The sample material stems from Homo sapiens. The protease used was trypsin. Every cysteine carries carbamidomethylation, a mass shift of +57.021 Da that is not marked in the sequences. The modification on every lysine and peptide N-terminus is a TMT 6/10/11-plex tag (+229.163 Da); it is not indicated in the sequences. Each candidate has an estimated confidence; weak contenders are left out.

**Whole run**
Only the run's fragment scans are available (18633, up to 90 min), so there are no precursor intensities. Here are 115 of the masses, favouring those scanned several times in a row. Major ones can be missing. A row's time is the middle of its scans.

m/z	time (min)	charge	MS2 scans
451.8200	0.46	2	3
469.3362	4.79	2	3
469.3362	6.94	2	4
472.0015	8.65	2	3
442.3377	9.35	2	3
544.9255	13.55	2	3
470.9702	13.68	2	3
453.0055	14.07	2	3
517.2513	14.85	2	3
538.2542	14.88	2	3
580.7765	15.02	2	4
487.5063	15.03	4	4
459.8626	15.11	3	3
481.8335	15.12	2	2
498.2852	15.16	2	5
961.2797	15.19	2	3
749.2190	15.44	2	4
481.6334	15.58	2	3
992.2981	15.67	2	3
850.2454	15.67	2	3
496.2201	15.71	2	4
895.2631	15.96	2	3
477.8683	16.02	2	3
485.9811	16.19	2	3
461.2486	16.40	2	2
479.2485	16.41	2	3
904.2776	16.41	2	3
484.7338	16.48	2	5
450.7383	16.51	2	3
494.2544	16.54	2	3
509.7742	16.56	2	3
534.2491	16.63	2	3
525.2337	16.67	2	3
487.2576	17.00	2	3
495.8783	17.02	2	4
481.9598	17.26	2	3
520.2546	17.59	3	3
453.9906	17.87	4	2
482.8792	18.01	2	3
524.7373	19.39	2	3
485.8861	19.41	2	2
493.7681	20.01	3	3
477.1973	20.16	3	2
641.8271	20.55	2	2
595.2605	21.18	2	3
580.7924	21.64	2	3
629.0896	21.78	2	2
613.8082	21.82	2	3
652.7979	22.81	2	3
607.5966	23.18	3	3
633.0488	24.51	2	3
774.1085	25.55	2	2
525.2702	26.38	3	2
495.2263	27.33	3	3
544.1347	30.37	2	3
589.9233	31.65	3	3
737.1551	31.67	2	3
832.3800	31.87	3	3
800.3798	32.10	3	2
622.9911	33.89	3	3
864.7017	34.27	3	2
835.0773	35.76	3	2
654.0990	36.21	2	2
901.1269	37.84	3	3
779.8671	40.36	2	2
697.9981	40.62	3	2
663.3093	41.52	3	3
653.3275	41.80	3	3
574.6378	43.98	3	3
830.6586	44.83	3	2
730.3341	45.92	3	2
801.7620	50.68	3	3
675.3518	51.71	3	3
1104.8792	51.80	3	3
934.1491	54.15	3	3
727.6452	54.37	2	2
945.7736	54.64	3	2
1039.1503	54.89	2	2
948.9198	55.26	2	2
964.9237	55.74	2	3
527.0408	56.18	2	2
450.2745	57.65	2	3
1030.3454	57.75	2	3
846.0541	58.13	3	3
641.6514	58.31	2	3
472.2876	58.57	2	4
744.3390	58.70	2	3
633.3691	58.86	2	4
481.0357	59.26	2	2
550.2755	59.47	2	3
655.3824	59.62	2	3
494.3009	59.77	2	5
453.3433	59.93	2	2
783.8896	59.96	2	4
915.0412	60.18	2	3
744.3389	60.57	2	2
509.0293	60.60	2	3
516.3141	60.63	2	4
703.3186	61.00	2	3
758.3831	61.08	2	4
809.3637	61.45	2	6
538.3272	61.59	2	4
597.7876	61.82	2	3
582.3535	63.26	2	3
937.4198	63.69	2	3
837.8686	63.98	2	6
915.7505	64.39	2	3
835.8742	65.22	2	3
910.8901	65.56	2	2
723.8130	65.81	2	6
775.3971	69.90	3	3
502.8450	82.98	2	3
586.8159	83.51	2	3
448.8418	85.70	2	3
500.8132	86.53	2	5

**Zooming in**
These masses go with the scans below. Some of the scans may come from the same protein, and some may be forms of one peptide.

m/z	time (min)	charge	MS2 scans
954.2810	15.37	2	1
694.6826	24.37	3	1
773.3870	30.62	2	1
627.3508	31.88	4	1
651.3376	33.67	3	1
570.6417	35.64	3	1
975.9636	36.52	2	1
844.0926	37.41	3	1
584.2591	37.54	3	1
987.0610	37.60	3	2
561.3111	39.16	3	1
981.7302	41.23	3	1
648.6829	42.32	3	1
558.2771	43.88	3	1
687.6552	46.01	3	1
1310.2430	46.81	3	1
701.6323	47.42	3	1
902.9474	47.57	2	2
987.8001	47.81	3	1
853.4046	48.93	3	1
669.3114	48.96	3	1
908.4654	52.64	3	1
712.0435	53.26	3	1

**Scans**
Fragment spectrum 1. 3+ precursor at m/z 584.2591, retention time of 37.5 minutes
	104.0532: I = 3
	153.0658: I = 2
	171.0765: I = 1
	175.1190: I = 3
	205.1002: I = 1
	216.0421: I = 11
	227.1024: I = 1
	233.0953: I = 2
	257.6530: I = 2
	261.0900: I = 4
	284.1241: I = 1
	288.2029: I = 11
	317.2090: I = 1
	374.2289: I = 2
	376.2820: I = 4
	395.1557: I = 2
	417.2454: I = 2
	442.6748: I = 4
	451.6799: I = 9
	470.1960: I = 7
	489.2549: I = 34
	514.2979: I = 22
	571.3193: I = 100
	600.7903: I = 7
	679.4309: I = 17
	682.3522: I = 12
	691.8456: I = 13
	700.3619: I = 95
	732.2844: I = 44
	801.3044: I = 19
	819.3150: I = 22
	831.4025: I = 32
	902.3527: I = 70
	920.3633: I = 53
Interpreted peaks: 571.3193 (y5), 700.3619 (y6), 902.3527 (b6-H2O), 920.3633 (b6), 732.2844 (b4), 489.2549 (b3), 831.4025 (y7), 819.3150 (b5), 514.2979 (y4), 801.3044 (b5-H2O), 682.3522 (y6-H2O), 288.2029 (y2), 216.0421 (imm(Y(ph))), 261.0900 (internal ME), 175.1190 (y1), 104.0532 (imm(M)), 233.0953 (internal TM), 417.2454 (y3), 257.6530 (y4^2), 284.1241 (internal EGP), 227.1024 (internal PE), 205.1002 (internal TM-CO)
Sequence: SGDY[+79.9663]STMEGPELR
Certainty: almost certain, 99%
Source protein: Rho GTPase-activating protein 39 (ARHGAP39, Q9C0H5)

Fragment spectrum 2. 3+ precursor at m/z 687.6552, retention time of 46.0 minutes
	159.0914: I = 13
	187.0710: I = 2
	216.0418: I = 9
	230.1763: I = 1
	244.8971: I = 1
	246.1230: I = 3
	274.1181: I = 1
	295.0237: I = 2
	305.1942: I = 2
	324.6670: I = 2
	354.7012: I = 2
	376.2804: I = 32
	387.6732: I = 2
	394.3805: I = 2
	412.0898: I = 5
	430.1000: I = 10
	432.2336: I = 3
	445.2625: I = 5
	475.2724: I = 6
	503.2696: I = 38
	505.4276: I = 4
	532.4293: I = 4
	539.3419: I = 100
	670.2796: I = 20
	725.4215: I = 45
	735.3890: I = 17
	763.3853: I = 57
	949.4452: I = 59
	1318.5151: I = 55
Interpreted peaks: 539.3419 (y2), 949.4452 (b7), 763.3853 (b5), 1318.5151 (b10-H2O), 725.4215 (y3), 503.2696 (b3), 376.2804 (y1), 735.3890 (a5), 159.0914 (imm(W)), 430.1000 (internal GEY[+79.9663]), 216.0418 (imm(Y(ph))), 475.2724 (a3), 412.0898 (internal GEY[+79.9663]-H2O), 432.2336 (b2), 246.1230 (internal SW-CO), 354.7012 (y3-NH3^2), 187.0710 (internal GE), 274.1181 (internal SW)
Sequence: DSAPYGEY[+79.9663]GSWYK
Certainty: almost certain, 98%
Source protein: Kinesin light chain 2 (KLC2, Q9H0B6)

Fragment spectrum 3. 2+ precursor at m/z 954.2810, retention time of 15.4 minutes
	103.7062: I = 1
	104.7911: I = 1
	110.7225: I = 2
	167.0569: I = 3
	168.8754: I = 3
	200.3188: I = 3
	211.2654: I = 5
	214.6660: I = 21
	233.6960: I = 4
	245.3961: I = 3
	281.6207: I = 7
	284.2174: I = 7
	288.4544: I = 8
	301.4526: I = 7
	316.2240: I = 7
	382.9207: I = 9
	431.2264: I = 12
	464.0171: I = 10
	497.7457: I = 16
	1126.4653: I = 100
Interpreted peaks: -
Sequence: no confident match

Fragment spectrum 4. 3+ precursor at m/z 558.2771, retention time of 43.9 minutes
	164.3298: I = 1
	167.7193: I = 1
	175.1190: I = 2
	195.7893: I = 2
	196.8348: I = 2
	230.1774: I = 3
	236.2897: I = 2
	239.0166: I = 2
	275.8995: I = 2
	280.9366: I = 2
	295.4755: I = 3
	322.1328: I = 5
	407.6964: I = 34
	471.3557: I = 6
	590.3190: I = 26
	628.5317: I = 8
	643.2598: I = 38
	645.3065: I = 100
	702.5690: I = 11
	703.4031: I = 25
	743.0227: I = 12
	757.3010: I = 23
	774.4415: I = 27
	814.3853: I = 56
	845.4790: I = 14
Interpreted peaks: 643.2598 (y5), 774.4415 (b5), 590.3190 (b3), 703.4031 (b4), 757.3010 (y6), 845.4790 (b6), 322.1328 (y5^2), 175.1190 (y1)
Sequence: CSILAAANPAY[+79.9663]GR
Certainty: almost certain, 99%
Source protein: DNA replication licensing factor MCM7 (MCM7, P33993)

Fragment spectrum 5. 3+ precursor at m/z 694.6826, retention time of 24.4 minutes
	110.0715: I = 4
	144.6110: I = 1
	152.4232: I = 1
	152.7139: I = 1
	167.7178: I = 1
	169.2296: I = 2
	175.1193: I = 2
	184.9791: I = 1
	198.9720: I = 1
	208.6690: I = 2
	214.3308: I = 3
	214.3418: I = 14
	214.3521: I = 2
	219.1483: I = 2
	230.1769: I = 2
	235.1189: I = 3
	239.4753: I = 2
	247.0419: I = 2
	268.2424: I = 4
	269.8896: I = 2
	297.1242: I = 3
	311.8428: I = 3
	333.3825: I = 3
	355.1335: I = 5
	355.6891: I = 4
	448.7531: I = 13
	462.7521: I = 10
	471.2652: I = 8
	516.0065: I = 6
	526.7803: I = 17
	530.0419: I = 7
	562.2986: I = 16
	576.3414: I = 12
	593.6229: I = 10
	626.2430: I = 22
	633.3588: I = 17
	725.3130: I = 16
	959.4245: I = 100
Interpreted peaks: 959.4245 (y7), 626.2430 (y4), 633.3588 (b4), 526.7803 (b8^2), 725.3130 (y5), 562.2986 (b9^2), 576.3414 (b3), 462.7521 (b7^2), 110.0715 (imm(H)), 235.1189 (internal PH), 175.1193 (y1)
Sequence: AFQGPGHQAPHVHY[+79.9663]AR
Certainty: highly likely, 90%
Source protein: Receptor tyrosine-protein kinase erbB-3 (ERBB3, P21860)

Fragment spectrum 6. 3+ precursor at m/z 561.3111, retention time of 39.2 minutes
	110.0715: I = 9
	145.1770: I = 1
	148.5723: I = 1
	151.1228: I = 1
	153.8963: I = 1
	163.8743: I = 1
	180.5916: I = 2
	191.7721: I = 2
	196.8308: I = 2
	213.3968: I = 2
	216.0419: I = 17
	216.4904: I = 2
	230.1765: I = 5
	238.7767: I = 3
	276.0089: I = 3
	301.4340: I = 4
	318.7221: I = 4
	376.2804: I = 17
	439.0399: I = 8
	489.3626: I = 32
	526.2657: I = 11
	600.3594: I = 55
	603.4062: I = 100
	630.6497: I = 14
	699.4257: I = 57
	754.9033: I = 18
Interpreted peaks: 603.4062 (y3), 699.4257 (b5), 600.3594 (b4), 489.3626 (y2), 216.0419 (imm(Y(ph))), 376.2804 (y1), 110.0715 (imm(H))
Sequence: IGAEVY[+79.9663]HNLK
Certainty: highly likely, 90%
Source protein: Alpha-enolase (ENO1, P06733)

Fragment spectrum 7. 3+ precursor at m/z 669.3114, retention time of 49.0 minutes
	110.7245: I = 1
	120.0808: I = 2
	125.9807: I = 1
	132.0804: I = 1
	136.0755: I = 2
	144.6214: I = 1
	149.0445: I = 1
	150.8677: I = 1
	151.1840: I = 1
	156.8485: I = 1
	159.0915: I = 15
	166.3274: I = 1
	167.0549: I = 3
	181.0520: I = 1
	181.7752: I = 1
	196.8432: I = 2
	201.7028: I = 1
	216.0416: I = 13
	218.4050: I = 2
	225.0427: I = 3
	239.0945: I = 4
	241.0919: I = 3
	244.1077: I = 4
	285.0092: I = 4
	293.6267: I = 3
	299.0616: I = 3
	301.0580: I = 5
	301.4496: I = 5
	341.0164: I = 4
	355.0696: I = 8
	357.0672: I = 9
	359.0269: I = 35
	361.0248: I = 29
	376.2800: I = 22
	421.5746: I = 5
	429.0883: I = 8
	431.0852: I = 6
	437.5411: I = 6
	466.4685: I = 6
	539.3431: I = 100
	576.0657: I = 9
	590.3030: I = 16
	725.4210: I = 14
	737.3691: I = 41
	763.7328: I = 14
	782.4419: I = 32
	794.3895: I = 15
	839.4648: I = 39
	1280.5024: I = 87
Interpreted peaks: 539.3431 (y2), 1280.5024 (b10), 737.3691 (b5), 839.4648 (y5), 782.4419 (y4), 376.2800 (y1), 590.3030 (b4), 159.0915 (imm(W)), 794.3895 (b6), 725.4210 (y3), 216.0416 (imm(Y(ph))), 301.0580 (internal Y[+79.9663]G), 244.1077 (internal GW), 120.0808 (imm(F)), 136.0755 (imm(Y))
Sequence: DGTSFGEY[+79.9663]GGWYK picked at isotope +1
Certainty: almost certain, 99%
Source protein: Kinesin light chain 1 (KLC1, Q07866)

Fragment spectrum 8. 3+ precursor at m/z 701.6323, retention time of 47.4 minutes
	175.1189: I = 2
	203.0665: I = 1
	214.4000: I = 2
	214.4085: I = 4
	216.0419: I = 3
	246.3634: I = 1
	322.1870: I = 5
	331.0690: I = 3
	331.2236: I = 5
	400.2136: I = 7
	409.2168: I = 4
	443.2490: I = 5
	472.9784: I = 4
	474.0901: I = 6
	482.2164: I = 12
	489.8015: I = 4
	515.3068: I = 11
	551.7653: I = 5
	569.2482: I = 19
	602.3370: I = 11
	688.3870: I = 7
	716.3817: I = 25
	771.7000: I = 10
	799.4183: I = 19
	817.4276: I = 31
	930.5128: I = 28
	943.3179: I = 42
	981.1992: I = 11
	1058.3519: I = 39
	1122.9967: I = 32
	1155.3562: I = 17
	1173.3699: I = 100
Interpreted peaks: 1173.3699 (y8), 943.3179 (y6), 1058.3519 (y7), 817.4276 (b6), 930.5128 (b7), 716.3817 (b5), 569.2482 (y4), 799.4183 (b6-H2O), 1155.3562 (y8-H2O), 482.2164 (y3), 515.3068 (b3), 602.3370 (b4), 688.3870 (a5), 474.0901 (internal DDY[+79.9663]), 331.2236 (b1), 322.1870 (y2), 216.0419 (imm(Y(ph))), 175.1189 (y1)
Sequence: TPSSNTLDDY[+79.9663]MSCFR
Certainty: almost certain, 99%
Source protein: Dual specificity protein kinase TTK (TTK, P33981)

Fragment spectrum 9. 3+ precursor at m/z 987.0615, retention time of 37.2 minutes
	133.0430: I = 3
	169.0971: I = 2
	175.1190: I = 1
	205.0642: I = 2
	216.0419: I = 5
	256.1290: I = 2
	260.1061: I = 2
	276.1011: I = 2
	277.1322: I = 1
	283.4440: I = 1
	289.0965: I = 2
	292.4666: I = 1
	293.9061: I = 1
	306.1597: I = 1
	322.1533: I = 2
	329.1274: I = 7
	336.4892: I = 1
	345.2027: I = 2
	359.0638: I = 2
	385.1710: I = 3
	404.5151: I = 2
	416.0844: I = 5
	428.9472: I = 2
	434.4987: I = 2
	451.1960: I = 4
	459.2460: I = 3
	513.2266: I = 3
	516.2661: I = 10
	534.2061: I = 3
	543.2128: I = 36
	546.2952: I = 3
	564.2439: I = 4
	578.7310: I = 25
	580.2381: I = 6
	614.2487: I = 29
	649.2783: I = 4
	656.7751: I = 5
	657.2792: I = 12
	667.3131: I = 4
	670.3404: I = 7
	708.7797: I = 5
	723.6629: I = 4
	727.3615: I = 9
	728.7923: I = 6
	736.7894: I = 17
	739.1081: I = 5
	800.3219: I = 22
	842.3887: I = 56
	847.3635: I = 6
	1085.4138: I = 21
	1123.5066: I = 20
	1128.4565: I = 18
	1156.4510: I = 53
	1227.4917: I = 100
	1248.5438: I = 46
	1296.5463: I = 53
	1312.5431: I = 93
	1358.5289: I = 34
Interpreted peaks: 1227.4917 (b11), 1312.5431 (y11), 842.3887 (b8), 1156.4510 (b10), 1248.5438 (y11-CH4SO), 1358.5289 (b12), 800.3219 (y6), 1085.4138 (b9), 1128.4565 (a10), 736.7894 (y12^2), 657.2792 (y11^2 13C), 516.2661 (b4), 727.3615 (b7), 670.3404 (b6), 329.1274 (internal ACP), 580.2381 (y4), 656.7751 (y11^2), 216.0419 (imm(Y(ph))), 416.0844 (internal GDY[+79.9663]), 451.1960 (y3), 459.2460 (b3), 513.2266 (internal PASEQ), 385.1710 (internal PASE), 133.0430 (imm(C(cam))), 260.1061 (internal AMG), 289.0965 (internal GAC), 345.2027 (b1), 359.0638 (internal DY[+79.9663]), 256.1290 (internal PAS), 169.0971 (internal PA), 322.1533 (y2), 175.1190 (y1)
Sequence: DGGGPGGDY[+79.9663]AAMGACPASEQGYEEM[+15.9949]R picked at isotope +1
Certainty: almost certain, 99%
Source protein: Receptor tyrosine-protein kinase erbB-3 (ERBB3, P21860)

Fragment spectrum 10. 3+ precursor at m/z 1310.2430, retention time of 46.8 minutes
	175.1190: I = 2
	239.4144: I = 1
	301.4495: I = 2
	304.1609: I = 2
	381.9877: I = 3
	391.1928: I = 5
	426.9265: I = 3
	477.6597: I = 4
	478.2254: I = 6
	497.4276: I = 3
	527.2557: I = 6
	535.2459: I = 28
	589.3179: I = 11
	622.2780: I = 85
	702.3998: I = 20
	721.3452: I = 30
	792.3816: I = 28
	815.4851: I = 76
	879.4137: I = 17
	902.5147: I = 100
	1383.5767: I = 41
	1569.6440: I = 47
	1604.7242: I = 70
Interpreted peaks: 902.5147 (b7), 622.2780 (y6), 815.4851 (b6), 1604.7242 (b13), 1569.6440 (y15), 1383.5767 (y13), 721.3452 (y7), 792.3816 (y8), 535.2459 (y5), 702.3998 (b5), 879.4137 (y9), 589.3179 (b4), 478.2254 (y4), 391.1928 (y3), 304.1609 (y2), 175.1190 (y1)
Sequence: GSQSLLSPSSGY[+79.9663]MPMNQGNLGESCQESAVSGSSER picked at isotope +1
Certainty: about even, 50%
Next best: GSQSLLSPS[+79.9663]SGYMPMNQGNLGESCQESAVSGSSER picked at isotope +1 (less likely, 15%); GSQSLLSPSS[+79.9663]GYMPMNQGNLGESCQESAVSGSSER picked at isotope +1 (less likely, 15%); something else (less likely, 20%)
Source protein: Receptor tyrosine-protein kinase erbB-3 (ERBB3, P21860)

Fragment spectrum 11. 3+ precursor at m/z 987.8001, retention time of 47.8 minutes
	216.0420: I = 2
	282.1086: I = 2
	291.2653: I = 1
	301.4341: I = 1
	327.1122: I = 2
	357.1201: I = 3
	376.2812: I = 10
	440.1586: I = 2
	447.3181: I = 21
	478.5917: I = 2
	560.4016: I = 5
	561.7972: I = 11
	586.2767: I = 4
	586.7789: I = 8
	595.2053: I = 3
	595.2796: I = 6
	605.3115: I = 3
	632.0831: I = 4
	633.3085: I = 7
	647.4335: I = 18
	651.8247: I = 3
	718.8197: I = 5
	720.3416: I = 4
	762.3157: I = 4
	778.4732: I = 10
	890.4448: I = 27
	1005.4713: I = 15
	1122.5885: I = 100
Interpreted peaks: 1122.5885 (y8), 890.4448 (b8), 447.3181 (y2), 647.4335 (y4), 1005.4713 (b9), 561.7972 (y8^2), 376.2812 (y1), 778.4732 (y5), 633.3085 (b5), 560.4016 (y3), 720.3416 (b6), 605.3115 (y9^2)
Sequence: GGSSDSGIDTT[+79.9663]LYTSSPSCMSLAK picked at isotope +1
Certainty: about even, 40%
Next best: GGSSDSGIDT[+79.9663]TLYTSSPSCMSLAK picked at isotope +1 (less likely, 30%); GGSSDSGIDTTLY[+79.9663]TSSPSCMSLAK picked at isotope +1 (less likely, 10%); GGSSDSGIDTTLYTSS[+79.9663]PSCMSLAK picked at isotope +1 (less likely, 5%); something else (less likely, 15%)
Source protein: Signal-induced proliferation-associated 1-like protein 3 (SIPA1L3, O60292)

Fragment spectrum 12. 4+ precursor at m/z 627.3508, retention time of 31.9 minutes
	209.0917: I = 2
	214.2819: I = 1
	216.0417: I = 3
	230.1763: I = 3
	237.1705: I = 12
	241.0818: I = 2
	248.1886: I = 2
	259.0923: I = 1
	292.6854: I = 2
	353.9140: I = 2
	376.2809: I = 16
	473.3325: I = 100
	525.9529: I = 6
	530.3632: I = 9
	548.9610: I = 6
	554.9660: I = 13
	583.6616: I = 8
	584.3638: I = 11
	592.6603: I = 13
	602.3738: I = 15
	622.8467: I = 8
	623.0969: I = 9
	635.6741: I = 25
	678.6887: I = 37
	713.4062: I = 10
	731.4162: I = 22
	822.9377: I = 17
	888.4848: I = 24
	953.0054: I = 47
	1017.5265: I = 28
Interpreted peaks: 473.3325 (y2), 953.0054 (b10^2), 678.6887 (b11^3), 1017.5265 (b11^2), 635.6741 (b10^3), 888.4848 (b9^2), 731.4162 (y4), 822.9377 (b8-H2O^2), 376.2809 (y1), 602.3738 (y3), 592.6603 (b9^3), 554.9660 (b8^3), 237.1705 (y2^2), 584.3638 (y3-H2O), 713.4062 (y4-H2O), 623.0969 (p-NH3^4), 530.3632 (b3^2), 622.8467 (p-H2O^4), 525.9529 (b7^3), 216.0417 (imm(Y(ph))), 353.9140 (b3^3), 241.0818 (internal EE-H2O), 292.6854 (y3-H2O^2), 259.0923 (internal EE)
Sequence: KKDEGSY[+79.9663]SLEEPK
Certainty: highly likely, 90%
Source protein: Syndecan-1 (SDC1, P18827)

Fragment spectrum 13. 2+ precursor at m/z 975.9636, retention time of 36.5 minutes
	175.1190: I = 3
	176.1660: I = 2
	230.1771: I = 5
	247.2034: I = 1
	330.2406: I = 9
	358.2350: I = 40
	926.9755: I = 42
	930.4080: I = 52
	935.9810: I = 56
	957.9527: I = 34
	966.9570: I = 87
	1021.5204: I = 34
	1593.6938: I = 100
Interpreted peaks: 1593.6938 (y15), 966.9570 (p-H2O^2), 930.4080 (y8), 926.9755 (p-H3PO4^2), 1021.5204 (b8), 175.1190 (y1)
Sequence: QPSGSFSTPGSATY[+79.9663]VR
Certainty: about even, 60%
Next best: something else (about even, 40%)
Source protein: Signal-induced proliferation-associated 1-like protein 3 (SIPA1L3, O60292), if the peptide is right

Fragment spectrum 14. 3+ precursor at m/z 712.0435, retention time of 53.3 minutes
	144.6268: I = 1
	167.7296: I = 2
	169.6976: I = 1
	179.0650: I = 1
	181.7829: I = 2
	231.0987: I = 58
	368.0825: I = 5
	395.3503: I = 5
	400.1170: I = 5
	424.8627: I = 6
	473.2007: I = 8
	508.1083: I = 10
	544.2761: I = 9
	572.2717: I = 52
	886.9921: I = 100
Interpreted peaks: 886.9921 (b11^2), 231.0987 (y2), 572.2717 (b2), 544.2761 (a2), 473.2007 (b1)
Sequence: Y[+79.9663]VPPPPKLNIDMPD
Certainty: more likely than not, 75%
Next best: something else (less likely, 25%)
Source protein: Transmembrane protein 185B (TMEM185B, Q9H7F4), if the peptide is right

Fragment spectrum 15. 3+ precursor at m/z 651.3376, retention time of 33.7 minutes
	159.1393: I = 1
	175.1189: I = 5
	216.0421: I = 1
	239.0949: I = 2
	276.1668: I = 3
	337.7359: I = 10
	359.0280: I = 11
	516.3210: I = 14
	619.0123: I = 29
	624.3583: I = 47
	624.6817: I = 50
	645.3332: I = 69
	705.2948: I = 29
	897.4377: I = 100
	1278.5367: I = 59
Interpreted peaks: 645.3332 (p-H2O^3), 1278.5367 (y10), 624.3583 (b7^2), 705.2948 (y5), 516.3210 (b5^2), 337.7359 (b2^2), 175.1189 (y1), 276.1668 (y2), 216.0421 (imm(Y(ph)))
Sequence: SKPPYTDY[+79.9663]VSTR
Certainty: highly likely, 90%
Source protein: Serine/threonine-protein kinase ICK (CILK1, Q9UPZ9)

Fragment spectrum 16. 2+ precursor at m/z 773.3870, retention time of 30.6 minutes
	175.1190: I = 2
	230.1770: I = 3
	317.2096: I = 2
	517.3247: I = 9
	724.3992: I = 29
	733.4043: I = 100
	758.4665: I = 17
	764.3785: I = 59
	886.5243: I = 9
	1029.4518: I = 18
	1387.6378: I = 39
Interpreted peaks: 764.3785 (p-H2O^2), 724.3992 (p-H3PO4^2), 1029.4518 (y7), 758.4665 (b5), 517.3247 (b3), 886.5243 (b6), 317.2096 (b1), 175.1190 (y1)
Sequence: STVLQQQY[+79.9663]NR
Certainty: highly likely, 90%
Source protein: Talin-1 (TLN1, Q9Y490)

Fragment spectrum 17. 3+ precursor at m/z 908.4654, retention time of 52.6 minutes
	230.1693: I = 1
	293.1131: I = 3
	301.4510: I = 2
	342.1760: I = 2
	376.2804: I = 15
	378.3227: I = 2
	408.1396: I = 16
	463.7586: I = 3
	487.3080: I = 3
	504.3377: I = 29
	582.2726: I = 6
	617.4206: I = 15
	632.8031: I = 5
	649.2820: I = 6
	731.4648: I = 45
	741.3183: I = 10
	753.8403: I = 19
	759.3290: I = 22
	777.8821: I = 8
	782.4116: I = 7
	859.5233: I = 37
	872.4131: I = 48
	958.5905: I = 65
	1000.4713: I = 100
Interpreted peaks: 1000.4713 (b7), 958.5905 (y6), 872.4131 (b6), 731.4648 (y4), 859.5233 (y5), 504.3377 (y2), 759.3290 (b5), 408.1396 (internal YED), 376.2804 (y1), 617.4206 (y3), 741.3183 (b5-H2O), 487.3080 (y2-NH3), 293.1131 (internal YE), 342.1760 (internal VQN), 230.1693 (intact tag)
Sequence: Y[+79.9663]AGSALQYEDVSTAVQNLQK
Certainty: highly likely, 90%
Source protein: Vacuolar protein sorting-associated protein VTA1 homolog (VTA1, Q9NP79)

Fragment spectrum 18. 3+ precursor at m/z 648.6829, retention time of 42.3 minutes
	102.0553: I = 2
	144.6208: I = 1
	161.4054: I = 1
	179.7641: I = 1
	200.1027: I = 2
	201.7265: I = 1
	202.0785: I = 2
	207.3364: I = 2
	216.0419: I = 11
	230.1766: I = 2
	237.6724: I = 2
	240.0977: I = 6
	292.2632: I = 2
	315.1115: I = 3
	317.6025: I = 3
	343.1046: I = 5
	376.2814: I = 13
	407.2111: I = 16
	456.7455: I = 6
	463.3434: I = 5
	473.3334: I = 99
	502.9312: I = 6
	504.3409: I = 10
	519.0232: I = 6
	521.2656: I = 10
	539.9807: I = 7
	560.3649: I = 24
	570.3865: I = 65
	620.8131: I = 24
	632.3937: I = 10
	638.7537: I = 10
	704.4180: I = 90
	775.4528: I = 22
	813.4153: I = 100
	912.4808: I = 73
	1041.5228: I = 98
Interpreted peaks: 813.4153 (b4), 473.3334 (y2), 1041.5228 (b6), 704.4180 (y5), 912.4808 (b5), 570.3865 (b3), 560.3649 (y3), 775.4528 (y6), 376.2814 (y1), 216.0419 (imm(Y(ph))), 343.1046 (internal VY[+79.9663]), 315.1115 (internal VY[+79.9663]-CO), 200.1027 (internal QA), 102.0553 (imm(E))
Sequence: QLVY[+79.9663]VEQAGSSPK
Certainty: almost certain, 99%
Source protein: Rho GTPase-activating protein 39 (ARHGAP39, Q9C0H5)

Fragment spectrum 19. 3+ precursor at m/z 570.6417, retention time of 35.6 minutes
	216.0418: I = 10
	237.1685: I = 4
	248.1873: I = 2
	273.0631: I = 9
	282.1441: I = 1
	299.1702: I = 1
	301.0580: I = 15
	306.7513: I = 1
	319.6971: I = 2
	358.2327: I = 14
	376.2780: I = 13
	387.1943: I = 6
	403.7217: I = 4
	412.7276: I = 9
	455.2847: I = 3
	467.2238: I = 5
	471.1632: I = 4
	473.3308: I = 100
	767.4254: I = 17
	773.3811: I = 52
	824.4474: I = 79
Interpreted peaks: 473.3308 (y2), 824.4474 (b6), 773.3811 (y4), 767.4254 (b5), 301.0580 (internal GY[+79.9663]), 358.2327 (b1), 376.2780 (y1), 216.0418 (imm(Y(ph))), 273.0631 (internal GY[+79.9663]-CO), 387.1943 (y4^2), 467.2238 (internal PPSQG), 237.1685 (y2^2), 471.1632 (internal GLGY[+79.9663]), 455.2847 (b2), 299.1702 (internal QGL), 282.1441 (internal PPS)
Sequence: QPPSQGLGY[+79.9663]PK
Certainty: almost certain, 99%
Source protein: Protein PRRC2A (PRRC2A, P48634)

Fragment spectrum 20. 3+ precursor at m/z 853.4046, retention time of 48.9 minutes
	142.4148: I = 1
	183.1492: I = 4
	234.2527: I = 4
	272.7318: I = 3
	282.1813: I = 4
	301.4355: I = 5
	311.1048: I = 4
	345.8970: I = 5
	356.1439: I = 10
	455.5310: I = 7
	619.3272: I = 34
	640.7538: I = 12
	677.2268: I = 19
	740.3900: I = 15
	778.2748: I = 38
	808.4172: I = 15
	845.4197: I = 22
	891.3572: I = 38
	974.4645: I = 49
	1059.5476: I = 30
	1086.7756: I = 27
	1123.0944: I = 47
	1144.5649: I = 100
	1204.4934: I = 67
Interpreted peaks: 1144.5649 (b9), 1204.4934 (y10), 974.4645 (b7), 778.2748 (y6), 891.3572 (y7), 619.3272 (b4), 845.4197 (b6), 677.2268 (y5), 356.1439 (internal PEE), 282.1813 (internal PLA)
Sequence: SNTSPEELGPLANQLTSDY[+79.9663]GR
Certainty: highly likely, 90%
Source protein: Talin-1 (TLN1, Q9Y490)

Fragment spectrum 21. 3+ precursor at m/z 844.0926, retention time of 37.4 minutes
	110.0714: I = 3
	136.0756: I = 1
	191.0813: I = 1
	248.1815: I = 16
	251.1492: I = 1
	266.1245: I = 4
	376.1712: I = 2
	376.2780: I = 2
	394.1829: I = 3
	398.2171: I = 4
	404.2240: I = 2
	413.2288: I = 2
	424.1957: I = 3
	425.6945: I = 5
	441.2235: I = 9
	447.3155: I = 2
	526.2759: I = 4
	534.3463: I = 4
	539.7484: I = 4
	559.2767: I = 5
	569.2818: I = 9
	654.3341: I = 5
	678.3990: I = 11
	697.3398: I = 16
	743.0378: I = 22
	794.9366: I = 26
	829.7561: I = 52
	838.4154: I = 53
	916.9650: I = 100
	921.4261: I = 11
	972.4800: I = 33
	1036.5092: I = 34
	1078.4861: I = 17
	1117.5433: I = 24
Interpreted peaks: 1036.5092 (y9-NH3), 697.3398 (y5), 376.1712 (y6-NH3^2), 136.0756 (imm(Y))
Sequence: QPM[+15.9949]VPESLADYITAAYVEMR picked at isotope +1
Certainty: about even, 55%
Next best: something else (about even, 45%)
Source protein: DNA replication licensing factor MCM7 (MCM7, P33993), if the peptide is right

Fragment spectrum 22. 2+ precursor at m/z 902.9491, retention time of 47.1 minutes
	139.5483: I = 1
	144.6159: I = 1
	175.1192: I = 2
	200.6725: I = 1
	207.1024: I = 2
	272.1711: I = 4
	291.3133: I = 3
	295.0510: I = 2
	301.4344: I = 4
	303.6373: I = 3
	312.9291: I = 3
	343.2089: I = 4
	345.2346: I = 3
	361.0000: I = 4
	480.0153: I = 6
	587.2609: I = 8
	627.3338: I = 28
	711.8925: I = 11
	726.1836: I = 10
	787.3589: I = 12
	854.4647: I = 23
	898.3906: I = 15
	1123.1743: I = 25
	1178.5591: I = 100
Interpreted peaks: 1178.5591 (y10), 627.3338 (b5), 343.2089 (y3), 272.1711 (y2), 175.1192 (y1)
Sequence: GGPADPVDY[+79.9663]LPAAPR
Certainty: highly likely, 90%
Source protein: Partitioning defective 3 homolog B (PARD3B, Q8TEW8)

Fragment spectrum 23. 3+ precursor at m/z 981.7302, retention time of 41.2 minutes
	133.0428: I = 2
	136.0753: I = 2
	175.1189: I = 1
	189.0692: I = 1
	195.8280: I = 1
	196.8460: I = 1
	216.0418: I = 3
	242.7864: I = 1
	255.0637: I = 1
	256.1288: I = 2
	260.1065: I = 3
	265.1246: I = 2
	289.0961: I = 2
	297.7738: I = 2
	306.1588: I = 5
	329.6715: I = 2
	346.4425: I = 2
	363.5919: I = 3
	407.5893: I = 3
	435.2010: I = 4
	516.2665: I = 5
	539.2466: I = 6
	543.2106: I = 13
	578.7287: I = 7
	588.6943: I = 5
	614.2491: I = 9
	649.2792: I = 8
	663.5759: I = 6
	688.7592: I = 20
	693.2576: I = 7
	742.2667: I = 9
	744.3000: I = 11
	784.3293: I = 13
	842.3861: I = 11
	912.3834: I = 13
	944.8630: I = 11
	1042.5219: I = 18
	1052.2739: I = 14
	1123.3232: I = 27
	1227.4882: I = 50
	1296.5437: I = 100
Interpreted peaks: 1296.5437 (y11), 1227.4882 (b11), 912.3834 (y7), 784.3293 (y6), 842.3861 (b8), 516.2665 (b4), 306.1588 (y2), 435.2010 (y3), 260.1065 (internal AMG), 216.0418 (imm(Y(ph))), 289.0961 (internal GAC), 133.0428 (imm(C(cam))), 136.0753 (imm(Y)), 256.1288 (internal PAS), 189.0692 (internal MG), 175.1189 (y1)
Sequence: DGGGPGGDY[+79.9663]AAMGACPASEQGYEEMR picked at isotope +1
Certainty: highly likely, 90%
Source protein: Receptor tyrosine-protein kinase erbB-3 (ERBB3, P21860)

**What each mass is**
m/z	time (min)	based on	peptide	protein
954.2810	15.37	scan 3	not assigned	-
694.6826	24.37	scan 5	AFQGPGHQAPHVHY[+79.9663]AR	ERBB3
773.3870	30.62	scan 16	STVLQQQY[+79.9663]NR	TLN1
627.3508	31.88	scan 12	KKDEGSY[+79.9663]SLEEPK	SDC1
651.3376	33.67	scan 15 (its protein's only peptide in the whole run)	SKPPYTDY[+79.9663]VSTR	CILK1 (rests on one peptide)
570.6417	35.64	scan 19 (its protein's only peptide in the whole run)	QPPSQGLGY[+79.9663]PK	PRRC2A (rests on one peptide)
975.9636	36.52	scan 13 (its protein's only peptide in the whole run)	QPSGSFSTPGSATY[+79.9663]VR (uncertain)	SIPA1L3, if the peptide is right (rests on one peptide)
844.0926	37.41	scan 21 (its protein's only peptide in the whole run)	QPM[+15.9949]VPESLADYITAAYVEMR picked at isotope +1 (uncertain)	MCM7, if the peptide is right (rests on one peptide)
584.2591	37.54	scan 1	SGDY[+79.9663]STMEGPELR	ARHGAP39
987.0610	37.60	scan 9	DGGGPGGDY[+79.9663]AAMGACPASEQGYEEM[+15.9949]R picked at isotope +1	ERBB3
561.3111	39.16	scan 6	IGAEVY[+79.9663]HNLK	ENO1
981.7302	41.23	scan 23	DGGGPGGDY[+79.9663]AAMGACPASEQGYEEMR picked at isotope +1	ERBB3
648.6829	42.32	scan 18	QLVY[+79.9663]VEQAGSSPK	ARHGAP39
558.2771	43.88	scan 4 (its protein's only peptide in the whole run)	CSILAAANPAY[+79.9663]GR	MCM7 (rests on one peptide)
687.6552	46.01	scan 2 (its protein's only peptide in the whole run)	DSAPYGEY[+79.9663]GSWYK	KLC2 (rests on one peptide)
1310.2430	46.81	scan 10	GSQSLLSPSSGY[+79.9663]MPMNQGNLGESCQESAVSGSSER picked at isotope +1 (site uncertain)	ERBB3
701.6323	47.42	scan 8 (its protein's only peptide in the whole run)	TPSSNTLDDY[+79.9663]MSCFR	TTK (rests on one peptide)
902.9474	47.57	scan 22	GGPADPVDY[+79.9663]LPAAPR	PARD3B
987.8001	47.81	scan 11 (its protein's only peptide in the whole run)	GGSSDSGIDTT[+79.9663]LYTSSPSCMSLAK picked at isotope +1 (site uncertain)	SIPA1L3 (rests on one peptide)
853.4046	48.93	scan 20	SNTSPEELGPLANQLTSDY[+79.9663]GR	TLN1
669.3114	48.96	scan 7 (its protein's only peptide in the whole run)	DGTSFGEY[+79.9663]GGWYK picked at isotope +1	KLC1 (rests on one peptide)
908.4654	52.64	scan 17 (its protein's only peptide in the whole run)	Y[+79.9663]AGSALQYEDVSTAVQNLQK	VTA1 (rests on one peptide)
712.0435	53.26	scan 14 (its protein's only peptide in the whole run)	Y[+79.9663]VPPPPKLNIDMPD (uncertain)	TMEM185B, if the peptide is right (rests on one peptide)

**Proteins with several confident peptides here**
- Scans 1 and 18: 2 peptides of Rho GTPase-activating protein 39 (ARHGAP39, Q9C0H5). These scans cover residues 397-409 and 445-457 of its 1083 residues.
- Scans 5, 9, 10 and 23: 3 peptides of Receptor tyrosine-protein kinase erbB-3 (ERBB3, P21860). These scans cover residues 1043-1077 and 1268-1309 of its 1342 residues.
- Scans 16 and 20: 2 peptides of Talin-1 (TLN1, Q9Y490). These scans cover residues 429-438 and 1875-1895 of its 2541 residues.